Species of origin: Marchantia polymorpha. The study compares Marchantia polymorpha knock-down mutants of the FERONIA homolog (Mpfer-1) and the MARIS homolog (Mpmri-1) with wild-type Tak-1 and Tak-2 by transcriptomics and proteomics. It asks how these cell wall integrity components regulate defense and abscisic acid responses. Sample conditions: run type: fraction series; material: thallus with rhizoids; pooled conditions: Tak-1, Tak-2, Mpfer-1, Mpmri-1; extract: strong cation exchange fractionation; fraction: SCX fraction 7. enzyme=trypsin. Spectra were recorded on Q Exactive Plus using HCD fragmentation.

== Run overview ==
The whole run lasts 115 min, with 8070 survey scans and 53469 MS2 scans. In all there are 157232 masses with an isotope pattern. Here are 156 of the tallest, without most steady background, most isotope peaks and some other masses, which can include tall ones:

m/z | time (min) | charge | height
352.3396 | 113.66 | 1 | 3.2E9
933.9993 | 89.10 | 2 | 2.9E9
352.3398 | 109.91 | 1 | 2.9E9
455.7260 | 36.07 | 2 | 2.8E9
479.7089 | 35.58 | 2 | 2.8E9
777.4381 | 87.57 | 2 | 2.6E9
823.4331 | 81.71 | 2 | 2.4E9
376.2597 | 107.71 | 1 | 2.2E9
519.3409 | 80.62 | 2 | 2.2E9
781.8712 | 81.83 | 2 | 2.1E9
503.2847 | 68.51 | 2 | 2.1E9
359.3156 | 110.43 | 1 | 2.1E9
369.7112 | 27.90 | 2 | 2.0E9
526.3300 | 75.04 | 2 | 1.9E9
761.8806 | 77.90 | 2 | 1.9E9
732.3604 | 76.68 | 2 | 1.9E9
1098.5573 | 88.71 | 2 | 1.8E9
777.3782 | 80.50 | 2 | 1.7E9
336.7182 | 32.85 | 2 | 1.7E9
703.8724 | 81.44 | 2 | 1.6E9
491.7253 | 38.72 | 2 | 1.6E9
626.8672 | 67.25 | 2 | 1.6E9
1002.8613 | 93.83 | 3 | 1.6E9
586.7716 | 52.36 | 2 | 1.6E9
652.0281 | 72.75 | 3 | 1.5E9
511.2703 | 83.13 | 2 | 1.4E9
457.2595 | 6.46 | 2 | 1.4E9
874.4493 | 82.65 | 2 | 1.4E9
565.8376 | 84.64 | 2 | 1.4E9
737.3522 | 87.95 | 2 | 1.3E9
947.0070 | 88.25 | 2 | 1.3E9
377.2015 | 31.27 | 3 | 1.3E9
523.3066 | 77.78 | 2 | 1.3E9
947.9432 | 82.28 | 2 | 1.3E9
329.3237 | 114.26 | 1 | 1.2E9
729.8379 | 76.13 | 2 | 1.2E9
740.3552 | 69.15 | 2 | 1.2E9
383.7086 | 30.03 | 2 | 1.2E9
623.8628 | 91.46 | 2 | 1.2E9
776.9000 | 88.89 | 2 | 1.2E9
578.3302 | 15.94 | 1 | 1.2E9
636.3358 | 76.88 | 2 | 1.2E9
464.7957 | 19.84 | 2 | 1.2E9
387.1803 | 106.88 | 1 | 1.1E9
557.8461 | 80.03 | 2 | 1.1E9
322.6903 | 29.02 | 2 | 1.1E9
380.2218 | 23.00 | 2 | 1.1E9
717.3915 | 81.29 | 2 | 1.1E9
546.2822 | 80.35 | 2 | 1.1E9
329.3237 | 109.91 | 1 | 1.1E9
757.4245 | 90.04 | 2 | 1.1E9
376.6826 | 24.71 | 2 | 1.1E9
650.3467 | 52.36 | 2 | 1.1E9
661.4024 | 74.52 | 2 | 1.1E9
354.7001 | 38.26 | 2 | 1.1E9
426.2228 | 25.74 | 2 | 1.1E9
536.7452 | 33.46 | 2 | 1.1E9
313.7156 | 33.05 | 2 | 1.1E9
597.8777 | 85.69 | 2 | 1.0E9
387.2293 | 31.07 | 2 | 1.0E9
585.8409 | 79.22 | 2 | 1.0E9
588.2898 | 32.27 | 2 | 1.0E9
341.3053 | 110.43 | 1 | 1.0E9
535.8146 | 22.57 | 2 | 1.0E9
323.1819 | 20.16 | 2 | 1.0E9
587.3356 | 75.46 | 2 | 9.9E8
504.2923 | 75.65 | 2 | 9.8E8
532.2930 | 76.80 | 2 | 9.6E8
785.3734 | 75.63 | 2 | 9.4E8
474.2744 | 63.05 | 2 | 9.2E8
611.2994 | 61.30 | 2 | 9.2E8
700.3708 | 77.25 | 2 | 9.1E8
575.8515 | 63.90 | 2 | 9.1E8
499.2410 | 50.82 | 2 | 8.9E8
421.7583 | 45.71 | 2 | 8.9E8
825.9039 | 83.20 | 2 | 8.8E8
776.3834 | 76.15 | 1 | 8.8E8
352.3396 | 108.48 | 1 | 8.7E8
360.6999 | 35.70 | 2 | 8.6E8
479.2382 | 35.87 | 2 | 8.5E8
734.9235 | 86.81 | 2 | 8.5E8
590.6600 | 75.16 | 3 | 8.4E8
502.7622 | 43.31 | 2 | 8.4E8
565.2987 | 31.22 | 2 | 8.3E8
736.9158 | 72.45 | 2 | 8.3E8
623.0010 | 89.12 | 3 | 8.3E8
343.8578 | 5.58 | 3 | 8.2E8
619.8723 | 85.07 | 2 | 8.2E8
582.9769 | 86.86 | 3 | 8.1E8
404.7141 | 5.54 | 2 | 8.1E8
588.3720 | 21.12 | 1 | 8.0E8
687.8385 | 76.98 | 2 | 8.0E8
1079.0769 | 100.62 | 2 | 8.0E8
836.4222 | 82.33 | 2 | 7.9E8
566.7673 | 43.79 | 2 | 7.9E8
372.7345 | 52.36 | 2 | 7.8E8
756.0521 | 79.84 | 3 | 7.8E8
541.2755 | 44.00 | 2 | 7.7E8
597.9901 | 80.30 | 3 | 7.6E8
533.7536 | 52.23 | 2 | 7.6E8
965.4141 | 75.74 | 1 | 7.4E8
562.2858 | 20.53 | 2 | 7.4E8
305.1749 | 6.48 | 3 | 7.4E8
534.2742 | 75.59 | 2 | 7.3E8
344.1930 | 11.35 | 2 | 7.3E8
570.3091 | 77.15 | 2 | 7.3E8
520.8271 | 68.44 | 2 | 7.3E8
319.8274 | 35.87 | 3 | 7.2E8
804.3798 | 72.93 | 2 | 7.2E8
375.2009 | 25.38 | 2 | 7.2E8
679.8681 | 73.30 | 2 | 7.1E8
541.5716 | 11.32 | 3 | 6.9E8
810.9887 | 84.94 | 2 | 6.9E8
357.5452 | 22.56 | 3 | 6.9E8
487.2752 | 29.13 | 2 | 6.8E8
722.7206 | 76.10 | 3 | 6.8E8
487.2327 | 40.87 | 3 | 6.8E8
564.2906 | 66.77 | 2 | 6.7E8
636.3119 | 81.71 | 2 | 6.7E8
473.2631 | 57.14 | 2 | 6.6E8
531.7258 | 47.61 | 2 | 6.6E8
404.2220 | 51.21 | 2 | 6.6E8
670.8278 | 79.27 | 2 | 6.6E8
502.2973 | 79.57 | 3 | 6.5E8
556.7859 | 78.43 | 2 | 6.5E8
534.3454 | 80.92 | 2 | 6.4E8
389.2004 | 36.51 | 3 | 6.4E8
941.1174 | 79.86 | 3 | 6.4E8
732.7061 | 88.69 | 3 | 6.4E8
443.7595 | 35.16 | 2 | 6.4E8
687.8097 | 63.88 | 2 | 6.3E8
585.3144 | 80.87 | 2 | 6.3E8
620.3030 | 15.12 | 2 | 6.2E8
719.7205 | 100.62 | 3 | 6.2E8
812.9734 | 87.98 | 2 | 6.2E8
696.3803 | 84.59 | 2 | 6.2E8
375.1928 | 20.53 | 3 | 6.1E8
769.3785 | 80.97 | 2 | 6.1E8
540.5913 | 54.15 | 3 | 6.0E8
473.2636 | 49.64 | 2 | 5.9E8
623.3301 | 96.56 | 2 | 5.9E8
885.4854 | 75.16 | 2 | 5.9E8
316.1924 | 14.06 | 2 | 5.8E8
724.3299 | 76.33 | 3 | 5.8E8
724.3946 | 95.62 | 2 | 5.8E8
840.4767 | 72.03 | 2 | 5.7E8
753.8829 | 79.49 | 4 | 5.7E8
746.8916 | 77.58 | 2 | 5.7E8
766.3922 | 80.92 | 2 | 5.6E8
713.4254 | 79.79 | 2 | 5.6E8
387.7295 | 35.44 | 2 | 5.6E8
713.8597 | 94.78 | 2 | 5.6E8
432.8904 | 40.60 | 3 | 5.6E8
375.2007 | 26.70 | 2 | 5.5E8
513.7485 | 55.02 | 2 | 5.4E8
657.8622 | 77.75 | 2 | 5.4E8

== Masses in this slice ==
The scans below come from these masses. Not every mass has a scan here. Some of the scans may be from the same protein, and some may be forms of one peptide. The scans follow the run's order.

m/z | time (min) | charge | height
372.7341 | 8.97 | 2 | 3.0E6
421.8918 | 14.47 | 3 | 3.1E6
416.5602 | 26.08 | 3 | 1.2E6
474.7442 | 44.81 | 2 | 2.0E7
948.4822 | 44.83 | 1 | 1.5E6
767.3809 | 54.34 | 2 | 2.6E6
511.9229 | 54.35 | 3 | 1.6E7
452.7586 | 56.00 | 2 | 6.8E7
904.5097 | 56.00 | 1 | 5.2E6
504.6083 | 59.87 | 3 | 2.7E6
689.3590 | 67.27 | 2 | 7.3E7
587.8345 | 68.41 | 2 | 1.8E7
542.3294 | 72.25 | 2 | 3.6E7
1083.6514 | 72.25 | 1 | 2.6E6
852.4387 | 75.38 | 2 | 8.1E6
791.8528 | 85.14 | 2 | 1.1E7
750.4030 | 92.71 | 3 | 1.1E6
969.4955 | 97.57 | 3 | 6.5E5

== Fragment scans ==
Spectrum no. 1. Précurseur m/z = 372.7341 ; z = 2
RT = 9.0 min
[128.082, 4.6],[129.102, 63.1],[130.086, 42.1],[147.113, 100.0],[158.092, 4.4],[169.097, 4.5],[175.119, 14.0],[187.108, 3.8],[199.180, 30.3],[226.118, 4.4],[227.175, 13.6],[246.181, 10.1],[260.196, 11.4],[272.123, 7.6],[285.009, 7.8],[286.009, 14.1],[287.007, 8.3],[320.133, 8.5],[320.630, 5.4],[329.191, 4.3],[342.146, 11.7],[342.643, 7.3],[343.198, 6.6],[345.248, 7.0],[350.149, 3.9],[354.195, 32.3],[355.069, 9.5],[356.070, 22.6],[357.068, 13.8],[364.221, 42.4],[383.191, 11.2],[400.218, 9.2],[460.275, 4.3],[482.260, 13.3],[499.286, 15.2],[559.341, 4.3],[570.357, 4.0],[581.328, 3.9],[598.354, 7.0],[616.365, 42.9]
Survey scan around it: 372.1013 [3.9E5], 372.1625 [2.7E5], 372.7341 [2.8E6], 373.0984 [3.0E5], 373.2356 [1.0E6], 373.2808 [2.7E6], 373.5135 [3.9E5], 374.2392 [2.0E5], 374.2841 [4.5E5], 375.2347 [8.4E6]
Fragment matches: 147.113 = y_1; 129.102 = y_1-H2O; 616.365 = y_6; 364.221 = p-NH3^2; 130.086 = y_1-NH3; 499.286 = b_5; 482.260 = b_5-NH3; 383.191 = b_4-NH3; 246.181 = y_2; 400.218 = b_4; 272.123 = int(GVD); 598.354 = b_6; 345.248 = y_3; 169.097 = b_2-NH3; 460.275 = y_4; 559.341 = y_5; 570.357 = a_6; 581.328 = b_6-NH3
Possible identities:
- KGVDVVK | 99%

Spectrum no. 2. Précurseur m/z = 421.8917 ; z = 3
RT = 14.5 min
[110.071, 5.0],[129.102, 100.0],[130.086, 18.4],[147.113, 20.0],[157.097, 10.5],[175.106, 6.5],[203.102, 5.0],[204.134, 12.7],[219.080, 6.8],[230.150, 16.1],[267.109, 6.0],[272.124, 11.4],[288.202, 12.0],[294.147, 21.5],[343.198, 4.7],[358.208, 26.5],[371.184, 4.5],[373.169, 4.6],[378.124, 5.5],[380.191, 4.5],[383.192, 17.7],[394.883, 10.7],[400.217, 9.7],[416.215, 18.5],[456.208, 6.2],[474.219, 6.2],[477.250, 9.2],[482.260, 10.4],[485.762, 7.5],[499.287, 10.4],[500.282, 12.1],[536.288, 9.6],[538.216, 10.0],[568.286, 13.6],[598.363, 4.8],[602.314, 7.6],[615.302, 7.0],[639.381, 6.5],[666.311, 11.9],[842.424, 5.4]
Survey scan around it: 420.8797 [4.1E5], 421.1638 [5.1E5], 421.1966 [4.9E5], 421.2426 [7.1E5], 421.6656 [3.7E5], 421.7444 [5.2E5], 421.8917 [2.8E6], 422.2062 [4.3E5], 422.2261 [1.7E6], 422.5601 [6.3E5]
Against scan 1, the neutral mass is about 519.20 Da heavier. Shared peaks include that scan's b_4, b_5 and y_1.
Fragment matches: 129.102 = y_1-H2O; 294.147 = y_2; 147.113 = y_1; 416.215 = p-NH3^3; 130.086 = y_1-NH3; 383.192 = y_6^2; 230.150 = y_2-CH4SO; 568.286 = y_10^2; 666.311 = y_5; 272.124 = int(GVD); 499.287 = b_5; 482.260 = b_5-NH3; 538.216 = y_4; 400.217 = b_4; 536.288 = y_10-CH4SO^2; 477.250 = b_9-NH3^2; 602.314 = y_5-CH4SO; 485.762 = b_9^2; 474.219 = y_4-CH4SO; 373.169 = int(KED)
Possible identities:
- KGVDVVKEDM[Oxidation]K | 99%

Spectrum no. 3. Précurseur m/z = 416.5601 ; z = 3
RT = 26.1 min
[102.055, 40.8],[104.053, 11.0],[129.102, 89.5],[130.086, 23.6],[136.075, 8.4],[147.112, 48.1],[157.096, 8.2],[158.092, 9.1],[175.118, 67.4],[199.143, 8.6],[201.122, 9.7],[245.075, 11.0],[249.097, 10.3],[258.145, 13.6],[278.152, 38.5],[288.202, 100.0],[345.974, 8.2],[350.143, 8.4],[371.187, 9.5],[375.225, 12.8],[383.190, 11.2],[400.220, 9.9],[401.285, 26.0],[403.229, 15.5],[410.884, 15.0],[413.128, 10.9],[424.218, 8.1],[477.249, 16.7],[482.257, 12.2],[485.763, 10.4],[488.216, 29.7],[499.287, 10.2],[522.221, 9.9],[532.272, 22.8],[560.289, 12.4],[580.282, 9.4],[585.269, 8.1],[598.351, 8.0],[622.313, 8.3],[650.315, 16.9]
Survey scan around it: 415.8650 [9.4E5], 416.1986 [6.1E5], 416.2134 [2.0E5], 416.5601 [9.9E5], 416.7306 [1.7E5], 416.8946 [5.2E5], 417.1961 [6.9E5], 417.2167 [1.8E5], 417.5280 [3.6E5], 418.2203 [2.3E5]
Compared with scan 2, this peptide measures about 15.99 Da lighter. Shared peaks include that scan's b_4, b_5, b_9^2 and y_1. Shifted by that mass, divided by the ion's charge: that scan's y_2 to 278.152, y_4 to 522.221, y_5 to 650.315, y_10^2 to 560.289.
Fragment matches: 129.102 = y_1-H2O; 147.112 = y_1; 102.055 = immonium E; 278.152 = y_2; 130.086 = y_1-NH3; 650.315 = y_5; 477.249 = b_9-NH3^2; 410.884 = p-NH3^3; 560.289 = y_10^2; 482.257 = b_5-NH3; 383.190 = b_4-NH3; 104.053 = immonium M; 485.763 = b_9^2; 499.287 = b_5; 400.220 = b_4; 522.221 = y_4; 598.351 = b_6
Possible identities:
- KGVDVVKEDMK | 99%
Likely also present: KPM[Oxidation]DPEEDLR, charge 3, m/z 415.86; its peaks: 175.118 = y_1; 288.202 = y_2; 403.229 = y_3; 488.216 = b_4; 532.272 = y_4; 585.269 = b_5

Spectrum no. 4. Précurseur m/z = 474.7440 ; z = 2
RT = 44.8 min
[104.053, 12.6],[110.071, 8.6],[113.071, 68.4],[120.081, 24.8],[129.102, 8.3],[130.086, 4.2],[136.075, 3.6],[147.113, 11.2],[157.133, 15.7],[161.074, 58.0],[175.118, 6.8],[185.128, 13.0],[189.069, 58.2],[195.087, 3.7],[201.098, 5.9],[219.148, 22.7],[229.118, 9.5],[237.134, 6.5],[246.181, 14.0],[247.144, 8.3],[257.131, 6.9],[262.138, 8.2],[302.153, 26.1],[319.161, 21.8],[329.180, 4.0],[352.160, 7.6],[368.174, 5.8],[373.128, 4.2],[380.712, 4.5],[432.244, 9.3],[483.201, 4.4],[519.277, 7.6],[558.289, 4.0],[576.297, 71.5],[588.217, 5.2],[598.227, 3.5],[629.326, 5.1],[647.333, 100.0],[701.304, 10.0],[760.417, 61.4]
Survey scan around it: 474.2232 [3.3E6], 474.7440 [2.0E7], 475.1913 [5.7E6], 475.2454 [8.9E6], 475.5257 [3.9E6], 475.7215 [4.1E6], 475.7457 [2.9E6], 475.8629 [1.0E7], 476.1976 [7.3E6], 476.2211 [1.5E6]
Fragment matches: 647.333 = y_7; 576.297 = y_6; 760.417 = y_8; 189.069 = b_2; 161.074 = a_2; 302.153 = b_3; 319.161 = y_3; 157.133 = int(LA-CO); 185.128 = int(LA); 104.053 = immonium M; 147.113 = y_1; 432.244 = y_4; 129.102 = y_1-H2O; 262.138 = y_2; 519.277 = y_5; 629.326 = y_7-H2O; 380.712 = y_8^2; 130.086 = y_1-NH3; 329.180 = int(LAGS); 558.289 = y_6-H2O
Possible identities:
- GMLAGSLGDK | 99%

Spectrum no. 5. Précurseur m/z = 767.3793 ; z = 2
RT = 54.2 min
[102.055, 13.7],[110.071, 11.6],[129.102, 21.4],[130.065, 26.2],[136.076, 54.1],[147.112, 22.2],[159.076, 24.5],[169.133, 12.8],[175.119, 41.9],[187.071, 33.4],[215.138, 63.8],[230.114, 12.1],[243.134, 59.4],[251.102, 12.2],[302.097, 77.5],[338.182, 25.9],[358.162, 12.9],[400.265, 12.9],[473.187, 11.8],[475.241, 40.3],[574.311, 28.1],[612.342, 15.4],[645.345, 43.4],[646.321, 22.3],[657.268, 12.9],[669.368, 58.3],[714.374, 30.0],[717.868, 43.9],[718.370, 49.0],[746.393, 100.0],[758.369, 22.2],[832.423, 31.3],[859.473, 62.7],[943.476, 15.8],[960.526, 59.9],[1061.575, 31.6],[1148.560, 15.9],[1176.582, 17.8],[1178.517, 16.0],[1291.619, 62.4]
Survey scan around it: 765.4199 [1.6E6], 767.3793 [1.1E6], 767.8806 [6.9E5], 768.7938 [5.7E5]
Fragment matches: 746.393 = y_6; 215.138 = a_2; 859.473 = y_7; 1291.619 = y_11; 960.526 = y_8; 243.134 = b_2; 136.076 = immonium Y; 645.345 = y_5; 175.119 = y_1; 475.241 = y_3; 1061.575 = y_9; 574.311 = y_4; 338.182 = y_2; 646.321 = y_11^2; 758.369 = p-H2O^2; 102.055 = immonium E; 358.162 = b_3; 657.268 = b_6-H2O; 473.187 = b_4; 110.071 = immonium H
Possible identities:
- LEDDTTLTAVHYR | 99%

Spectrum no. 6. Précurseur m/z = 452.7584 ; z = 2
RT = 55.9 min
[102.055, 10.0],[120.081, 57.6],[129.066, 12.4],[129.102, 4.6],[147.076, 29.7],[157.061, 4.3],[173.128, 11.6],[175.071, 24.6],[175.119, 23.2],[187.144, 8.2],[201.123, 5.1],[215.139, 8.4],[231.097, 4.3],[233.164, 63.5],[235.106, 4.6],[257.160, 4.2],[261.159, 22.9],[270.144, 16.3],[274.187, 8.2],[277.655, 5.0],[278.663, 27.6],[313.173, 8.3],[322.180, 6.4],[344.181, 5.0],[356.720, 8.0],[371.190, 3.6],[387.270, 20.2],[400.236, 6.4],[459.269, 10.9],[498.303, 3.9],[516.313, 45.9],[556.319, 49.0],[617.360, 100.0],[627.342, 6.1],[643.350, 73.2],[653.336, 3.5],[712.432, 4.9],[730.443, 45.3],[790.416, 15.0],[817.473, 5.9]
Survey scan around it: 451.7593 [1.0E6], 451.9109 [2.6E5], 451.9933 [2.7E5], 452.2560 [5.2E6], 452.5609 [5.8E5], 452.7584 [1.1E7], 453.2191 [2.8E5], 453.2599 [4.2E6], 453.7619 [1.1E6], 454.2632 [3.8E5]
Fragment matches: 617.360 = y_5; 516.313 = y_4; 730.443 = y_6; 147.076 = a_2; 175.071 = b_2; 175.119 = y_1; 387.270 = y_3; 270.144 = b_3-H2O; 173.128 = int(SL-CO); 102.055 = immonium E; 215.139 = int(LT); 274.187 = y_2; 187.144 = int(LT-CO); 356.720 = y_6-H2O^2; 400.236 = y_7-H2O^2; 817.473 = y_7; 201.123 = int(SL); 344.181 = int(LTE); 712.432 = y_6-H2O; 231.097 = int(TE); 157.061 = b_2-H2O; 257.160 = y_2-NH3; 498.303 = y_4-H2O; 371.190 = b_4-H2O
Possible identities:
- SSLTELVR | 99%

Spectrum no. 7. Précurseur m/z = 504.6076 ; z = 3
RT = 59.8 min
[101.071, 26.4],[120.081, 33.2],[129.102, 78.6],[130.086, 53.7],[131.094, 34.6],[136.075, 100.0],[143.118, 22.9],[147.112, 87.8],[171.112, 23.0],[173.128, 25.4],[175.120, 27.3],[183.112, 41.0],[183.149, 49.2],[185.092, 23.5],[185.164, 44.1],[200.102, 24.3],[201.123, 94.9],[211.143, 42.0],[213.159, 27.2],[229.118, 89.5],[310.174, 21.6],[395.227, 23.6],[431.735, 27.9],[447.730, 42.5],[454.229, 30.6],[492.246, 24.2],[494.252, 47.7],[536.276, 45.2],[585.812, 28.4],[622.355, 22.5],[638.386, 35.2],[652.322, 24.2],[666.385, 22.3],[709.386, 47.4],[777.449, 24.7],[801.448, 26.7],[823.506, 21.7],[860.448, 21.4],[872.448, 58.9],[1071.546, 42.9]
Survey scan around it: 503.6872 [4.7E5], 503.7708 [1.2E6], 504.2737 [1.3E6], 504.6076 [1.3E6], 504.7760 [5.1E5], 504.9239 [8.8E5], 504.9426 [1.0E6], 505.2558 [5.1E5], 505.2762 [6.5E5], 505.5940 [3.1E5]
Fragment matches: 136.075 = immonium Y; 201.123 = a_2; 229.118 = b_2; 147.112 = y_1; 129.102 = y_1-H2O; 872.448 = y_7; 130.086 = y_1-NH3; 709.386 = y_6; 536.276 = y_9^2; 185.164 = int(IV-CO); 1071.546 = y_9; 585.812 = y_10^2; 213.159 = int(IV); 101.071 = immonium Q; 200.102 = int(AQ); 492.246 = y_8-NH3^2; 185.092 = int(PS); 171.112 = int(VA); 143.118 = int(VA-CO); 622.355 = y_5; 310.174 = y_2
Possible identities:
- LDIVAQYSKPSYK | 99%

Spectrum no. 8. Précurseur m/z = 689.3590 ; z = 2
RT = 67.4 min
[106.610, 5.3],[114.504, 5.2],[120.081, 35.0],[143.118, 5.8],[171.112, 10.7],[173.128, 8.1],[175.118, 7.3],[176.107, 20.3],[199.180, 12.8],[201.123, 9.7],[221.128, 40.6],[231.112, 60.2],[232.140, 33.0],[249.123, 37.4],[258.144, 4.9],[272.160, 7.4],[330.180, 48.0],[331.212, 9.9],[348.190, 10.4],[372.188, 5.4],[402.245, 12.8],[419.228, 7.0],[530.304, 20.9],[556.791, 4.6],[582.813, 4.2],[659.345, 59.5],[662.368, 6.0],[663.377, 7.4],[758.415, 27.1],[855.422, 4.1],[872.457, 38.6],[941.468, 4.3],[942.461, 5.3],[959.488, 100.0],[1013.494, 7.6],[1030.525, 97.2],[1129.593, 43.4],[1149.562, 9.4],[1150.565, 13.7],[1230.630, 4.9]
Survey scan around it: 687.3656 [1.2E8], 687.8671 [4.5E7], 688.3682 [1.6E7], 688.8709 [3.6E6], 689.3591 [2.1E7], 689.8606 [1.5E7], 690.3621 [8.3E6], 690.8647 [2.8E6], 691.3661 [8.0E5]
Fragment matches: 959.488 = y_9; 1030.525 = y_10; 231.112 = b_2-H2O; 659.345 = y_6; 330.180 = y_6^2; 1129.593 = y_11; 221.128 = a_2; 872.457 = y_8; 249.123 = b_2; 120.081 = immonium F; 232.140 = y_2; 758.415 = y_7; 530.304 = y_5; 402.245 = y_4; 171.112 = int(VA); 348.190 = b_3; 201.123 = int(TV); 173.128 = int(TV-CO); 1013.494 = y_10-NH3; 272.160 = int(TVA); 175.118 = y_1; 419.228 = b_4; 143.118 = int(VA-CO); 372.188 = int(VASN); 942.461 = y_9-NH3; 1230.630 = y_12; 258.144 = int(VAS); 556.791 = y_11-NH3^2; 855.422 = y_8-NH3
Possible identities:
- FTVASNVEQAVGR | 99%

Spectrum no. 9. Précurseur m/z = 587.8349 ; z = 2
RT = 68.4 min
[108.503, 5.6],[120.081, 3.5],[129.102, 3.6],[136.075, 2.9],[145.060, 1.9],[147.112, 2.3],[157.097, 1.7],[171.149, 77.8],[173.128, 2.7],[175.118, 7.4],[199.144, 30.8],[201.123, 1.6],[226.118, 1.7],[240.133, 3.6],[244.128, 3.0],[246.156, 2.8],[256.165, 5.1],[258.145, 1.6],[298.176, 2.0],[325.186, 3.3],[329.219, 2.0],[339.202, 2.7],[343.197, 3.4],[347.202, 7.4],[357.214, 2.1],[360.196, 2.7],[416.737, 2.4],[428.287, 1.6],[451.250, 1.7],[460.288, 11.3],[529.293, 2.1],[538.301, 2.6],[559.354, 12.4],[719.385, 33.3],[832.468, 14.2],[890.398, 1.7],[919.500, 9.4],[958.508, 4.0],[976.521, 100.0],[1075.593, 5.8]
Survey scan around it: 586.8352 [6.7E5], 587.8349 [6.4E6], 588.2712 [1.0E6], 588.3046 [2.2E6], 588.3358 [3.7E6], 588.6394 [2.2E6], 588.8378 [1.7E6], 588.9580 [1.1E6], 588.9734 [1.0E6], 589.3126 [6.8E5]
Fragment matches: 976.521 = y_9; 171.149 = a_2; 719.385 = y_6; 199.144 = b_2; 832.468 = y_7; 559.354 = y_5; 460.288 = y_4; 919.500 = y_8; 347.202 = y_3; 175.118 = y_1; 1075.593 = y_10; 256.165 = b_3; 958.508 = y_9-H2O; 240.133 = int(GSL-H2O); 129.102 = int(VG-CO); 343.197 = b_4; 325.186 = b_4-H2O; 244.128 = int(VGS); 246.156 = y_2; 173.128 = int(SL-CO); 360.196 = y_6^2; 538.301 = y_10^2; 416.737 = y_7^2; 357.214 = int(VGSL); 529.293 = y_10-H2O^2; 145.060 = int(GS); 157.097 = int(VG); 451.250 = y_8-H2O^2; 226.118 = int(VGS-H2O); 258.145 = int(GSL); 201.123 = int(SL)
Possible identities:
- VVGSLC[Carbamidomethyl]VLTAR | 99%

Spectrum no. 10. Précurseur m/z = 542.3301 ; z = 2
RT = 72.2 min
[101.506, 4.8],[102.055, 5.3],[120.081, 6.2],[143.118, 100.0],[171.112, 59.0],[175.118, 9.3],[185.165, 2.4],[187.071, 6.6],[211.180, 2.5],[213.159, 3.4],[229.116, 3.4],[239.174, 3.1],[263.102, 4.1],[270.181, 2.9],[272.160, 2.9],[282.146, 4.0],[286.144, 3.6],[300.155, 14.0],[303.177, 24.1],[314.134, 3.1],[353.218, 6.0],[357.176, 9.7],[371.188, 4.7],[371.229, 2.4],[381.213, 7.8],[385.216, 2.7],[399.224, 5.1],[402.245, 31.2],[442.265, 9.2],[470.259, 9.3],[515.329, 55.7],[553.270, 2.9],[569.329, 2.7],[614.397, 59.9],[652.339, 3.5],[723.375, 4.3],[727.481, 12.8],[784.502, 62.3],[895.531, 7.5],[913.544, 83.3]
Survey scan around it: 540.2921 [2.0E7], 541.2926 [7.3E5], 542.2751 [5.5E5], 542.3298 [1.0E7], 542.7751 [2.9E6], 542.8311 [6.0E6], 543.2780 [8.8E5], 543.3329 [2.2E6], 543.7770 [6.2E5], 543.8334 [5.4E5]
Fragment matches: 143.118 = a_2; 913.544 = y_9; 784.502 = y_8; 614.397 = y_6; 171.112 = b_2; 515.329 = y_5; 402.245 = y_4; 303.177 = y_3; 300.155 = b_3; 727.481 = y_7; 357.176 = b_4; 175.118 = y_1; 470.259 = b_5; 442.265 = a_5; 895.531 = y_9-H2O; 187.071 = int(EG); 102.055 = immonium E; 399.224 = int(VEGL); 282.146 = b_3-H2O; 229.116 = int(VE); 213.159 = int(LV); 272.160 = a_3; 270.181 = int(GLV); 385.216 = y_4-NH3; 569.329 = b_6; 185.165 = int(LV-CO)
Possible identities:
- AVEGLVLVGAR | 99%

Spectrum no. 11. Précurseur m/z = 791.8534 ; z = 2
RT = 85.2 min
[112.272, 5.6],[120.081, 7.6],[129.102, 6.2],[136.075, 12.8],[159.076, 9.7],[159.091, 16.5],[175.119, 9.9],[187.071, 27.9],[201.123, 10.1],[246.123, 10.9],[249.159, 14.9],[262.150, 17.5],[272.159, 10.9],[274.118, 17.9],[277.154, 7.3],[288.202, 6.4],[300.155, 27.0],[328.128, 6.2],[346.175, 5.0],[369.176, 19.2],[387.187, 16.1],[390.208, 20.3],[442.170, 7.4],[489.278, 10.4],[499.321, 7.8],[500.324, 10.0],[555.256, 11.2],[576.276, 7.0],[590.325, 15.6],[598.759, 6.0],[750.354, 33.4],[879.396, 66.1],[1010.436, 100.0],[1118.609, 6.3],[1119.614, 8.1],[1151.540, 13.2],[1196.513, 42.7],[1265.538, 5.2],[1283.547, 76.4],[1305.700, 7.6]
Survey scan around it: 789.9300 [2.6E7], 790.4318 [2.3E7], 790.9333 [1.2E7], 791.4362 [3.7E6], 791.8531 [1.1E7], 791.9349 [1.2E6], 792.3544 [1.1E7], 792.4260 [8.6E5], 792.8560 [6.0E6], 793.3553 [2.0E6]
Fragment matches: 1010.436 = y_8; 1283.547 = y_10; 879.396 = y_7; 1196.513 = y_9; 750.354 = y_6; 187.071 = b_2; 300.155 = b_3; 390.208 = y_3; 369.176 = b_4-H2O; 274.118 = int(SW); 262.150 = y_2; 159.091 = immonium W; 387.187 = b_4; 590.325 = y_5; 555.256 = b_5-H2O; 246.123 = int(SW-CO); 272.159 = a_3; 489.278 = y_4; 201.123 = int(IS); 175.119 = y_1; 159.076 = a_2; 598.759 = y_9^2; 1265.538 = y_10-H2O
Possible identities:
- DAISWMEC[Carbamidomethyl]TVQSR | 99%

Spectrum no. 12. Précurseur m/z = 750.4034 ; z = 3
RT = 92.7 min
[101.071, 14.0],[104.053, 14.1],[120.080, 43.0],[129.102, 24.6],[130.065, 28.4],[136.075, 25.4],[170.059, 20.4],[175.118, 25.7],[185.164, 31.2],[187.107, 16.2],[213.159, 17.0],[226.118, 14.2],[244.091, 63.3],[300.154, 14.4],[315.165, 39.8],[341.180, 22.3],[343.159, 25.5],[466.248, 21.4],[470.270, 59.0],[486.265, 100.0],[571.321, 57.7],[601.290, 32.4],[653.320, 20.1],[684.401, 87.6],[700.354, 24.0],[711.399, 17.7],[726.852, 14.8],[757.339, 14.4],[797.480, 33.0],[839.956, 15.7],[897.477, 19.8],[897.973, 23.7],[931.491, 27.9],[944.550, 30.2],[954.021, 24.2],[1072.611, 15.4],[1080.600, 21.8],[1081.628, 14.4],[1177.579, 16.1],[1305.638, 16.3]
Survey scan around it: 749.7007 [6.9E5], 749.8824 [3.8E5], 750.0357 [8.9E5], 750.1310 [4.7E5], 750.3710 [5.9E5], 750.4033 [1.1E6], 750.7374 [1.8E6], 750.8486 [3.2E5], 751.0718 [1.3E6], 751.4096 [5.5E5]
Fragment matches: 684.401 = y_6; 244.091 = b_3; 470.270 = y_4; 571.321 = y_5; 120.080 = immonium F; 315.165 = a_4; 797.480 = y_7; 185.164 = int(VL-CO); 944.550 = y_8; 175.118 = y_1; 343.159 = b_4; 954.021 = y_17^2; 897.973 = y_16^2 isotope; 653.320 = b_13^2; 897.477 = y_16^2; 213.159 = int(VL); 1305.638 = b_13; 1177.579 = b_12; 1072.611 = y_9; 726.852 = b_14^2; 300.154 = int(TPT); 101.071 = a_2
Possible identities:
- AGDVLDLGGHELQFILTPTPR | 99%

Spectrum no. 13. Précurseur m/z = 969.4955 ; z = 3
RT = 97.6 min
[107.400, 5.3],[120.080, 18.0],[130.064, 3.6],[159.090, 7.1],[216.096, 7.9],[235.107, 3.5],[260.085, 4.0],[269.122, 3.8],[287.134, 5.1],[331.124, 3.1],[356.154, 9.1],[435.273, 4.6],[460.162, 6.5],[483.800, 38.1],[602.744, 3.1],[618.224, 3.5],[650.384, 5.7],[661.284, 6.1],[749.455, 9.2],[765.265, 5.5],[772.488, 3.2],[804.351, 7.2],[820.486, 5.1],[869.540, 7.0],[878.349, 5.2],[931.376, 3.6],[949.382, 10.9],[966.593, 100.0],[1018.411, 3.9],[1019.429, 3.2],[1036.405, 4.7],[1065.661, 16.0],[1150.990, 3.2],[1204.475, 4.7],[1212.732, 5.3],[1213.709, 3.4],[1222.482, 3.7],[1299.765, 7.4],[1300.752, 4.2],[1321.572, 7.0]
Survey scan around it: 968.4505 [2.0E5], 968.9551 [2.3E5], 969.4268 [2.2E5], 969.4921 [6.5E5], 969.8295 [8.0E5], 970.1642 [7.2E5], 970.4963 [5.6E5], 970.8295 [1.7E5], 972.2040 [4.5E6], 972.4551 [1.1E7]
Fragment matches: 966.593 = y_10; 483.800 = y_10^2; 120.080 = immonium F; 1065.661 = y_11; 949.382 = b_10; 216.096 = int(SQ); 1299.765 = y_13; 159.090 = immonium W; 869.540 = y_9; 1321.572 = b_13; 460.162 = b_5; 650.384 = y_13^2; 765.265 = b_8; 1212.732 = y_12; 878.349 = b_9; 287.134 = int(SQA); 1204.475 = b_12-H2O; 1036.405 = b_11; 435.273 = y_9^2; 260.085 = b_3; 1018.411 = b_11-H2O; 269.122 = int(SQA-H2O); 1222.482 = b_12; 931.376 = b_10-H2O; 235.107 = int(SF); 618.224 = b_7; 772.488 = y_8; 331.124 = b_4
Possible identities:
- SGDAESAM[Oxidation]LASWVSQASFVPPGLTIAVAK | 99%

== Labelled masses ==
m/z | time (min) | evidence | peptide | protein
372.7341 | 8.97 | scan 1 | KGVDVVK | Flavodoxin-like domain-containing protein (A0A176VWM7)
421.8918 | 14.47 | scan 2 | KGVDVVKEDM[Oxidation]K | Flavodoxin-like domain-containing protein (A0A176VWM7)
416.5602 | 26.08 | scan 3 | KGVDVVKEDMK | Flavodoxin-like domain-containing protein (A0A176VWM7)
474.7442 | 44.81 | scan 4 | GMLAGSLGDK | Flavodoxin-like domain-containing protein (A0A176VWM7)
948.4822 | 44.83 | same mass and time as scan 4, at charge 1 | GMLAGSLGDK | Flavodoxin-like domain-containing protein (A0A176VWM7)
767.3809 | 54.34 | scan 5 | LEDDTTLTAVHYR | Flavodoxin-like domain-containing protein (A0A176VWM7)
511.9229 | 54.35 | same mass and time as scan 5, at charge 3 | LEDDTTLTAVHYR | Flavodoxin-like domain-containing protein (A0A176VWM7)
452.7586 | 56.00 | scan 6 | SSLTELVR | Flavodoxin-like domain-containing protein (A0A176VWM7)
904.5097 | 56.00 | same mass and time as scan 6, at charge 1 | SSLTELVR | Flavodoxin-like domain-containing protein (A0A176VWM7)
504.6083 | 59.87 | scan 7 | LDIVAQYSKPSYK | Flavodoxin-like domain-containing protein (A0A176VWM7)
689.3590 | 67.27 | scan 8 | FTVASNVEQAVGR | Flavodoxin-like domain-containing protein (A0A176VWM7)
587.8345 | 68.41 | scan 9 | VVGSLC[Carbamidomethyl]VLTAR | Flavodoxin-like domain-containing protein (A0A176VWM7)
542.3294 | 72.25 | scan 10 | AVEGLVLVGAR | Flavodoxin-like domain-containing protein (A0A176VWM7)
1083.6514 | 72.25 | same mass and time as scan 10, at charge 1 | AVEGLVLVGAR | Flavodoxin-like domain-containing protein (A0A176VWM7)
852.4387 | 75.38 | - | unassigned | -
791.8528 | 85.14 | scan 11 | DAISWMEC[Carbamidomethyl]TVQSR | Flavodoxin-like domain-containing protein (A0A176VWM7)
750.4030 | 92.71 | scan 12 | AGDVLDLGGHELQFILTPTPR | Flavodoxin-like domain-containing protein (A0A176VWM7)
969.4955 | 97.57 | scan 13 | SGDAESAM[Oxidation]LASWVSQASFVPPGLTIAVAK | Flavodoxin-like domain-containing protein (A0A176VWM7)

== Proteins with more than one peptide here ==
- Scans 1, 2, 3, 4, 5, 6, 7, 8, 9, 10, 11, 12 and 13: 12 peptides of Flavodoxin-like domain-containing protein (AXG93_1052s1090, A0A176VWM7). These scans cover residues 251-271, 336-348, 351-361, 378-387, 403-410, 603-655, 658-668, 714-726 and 744-756 of its 762 residues.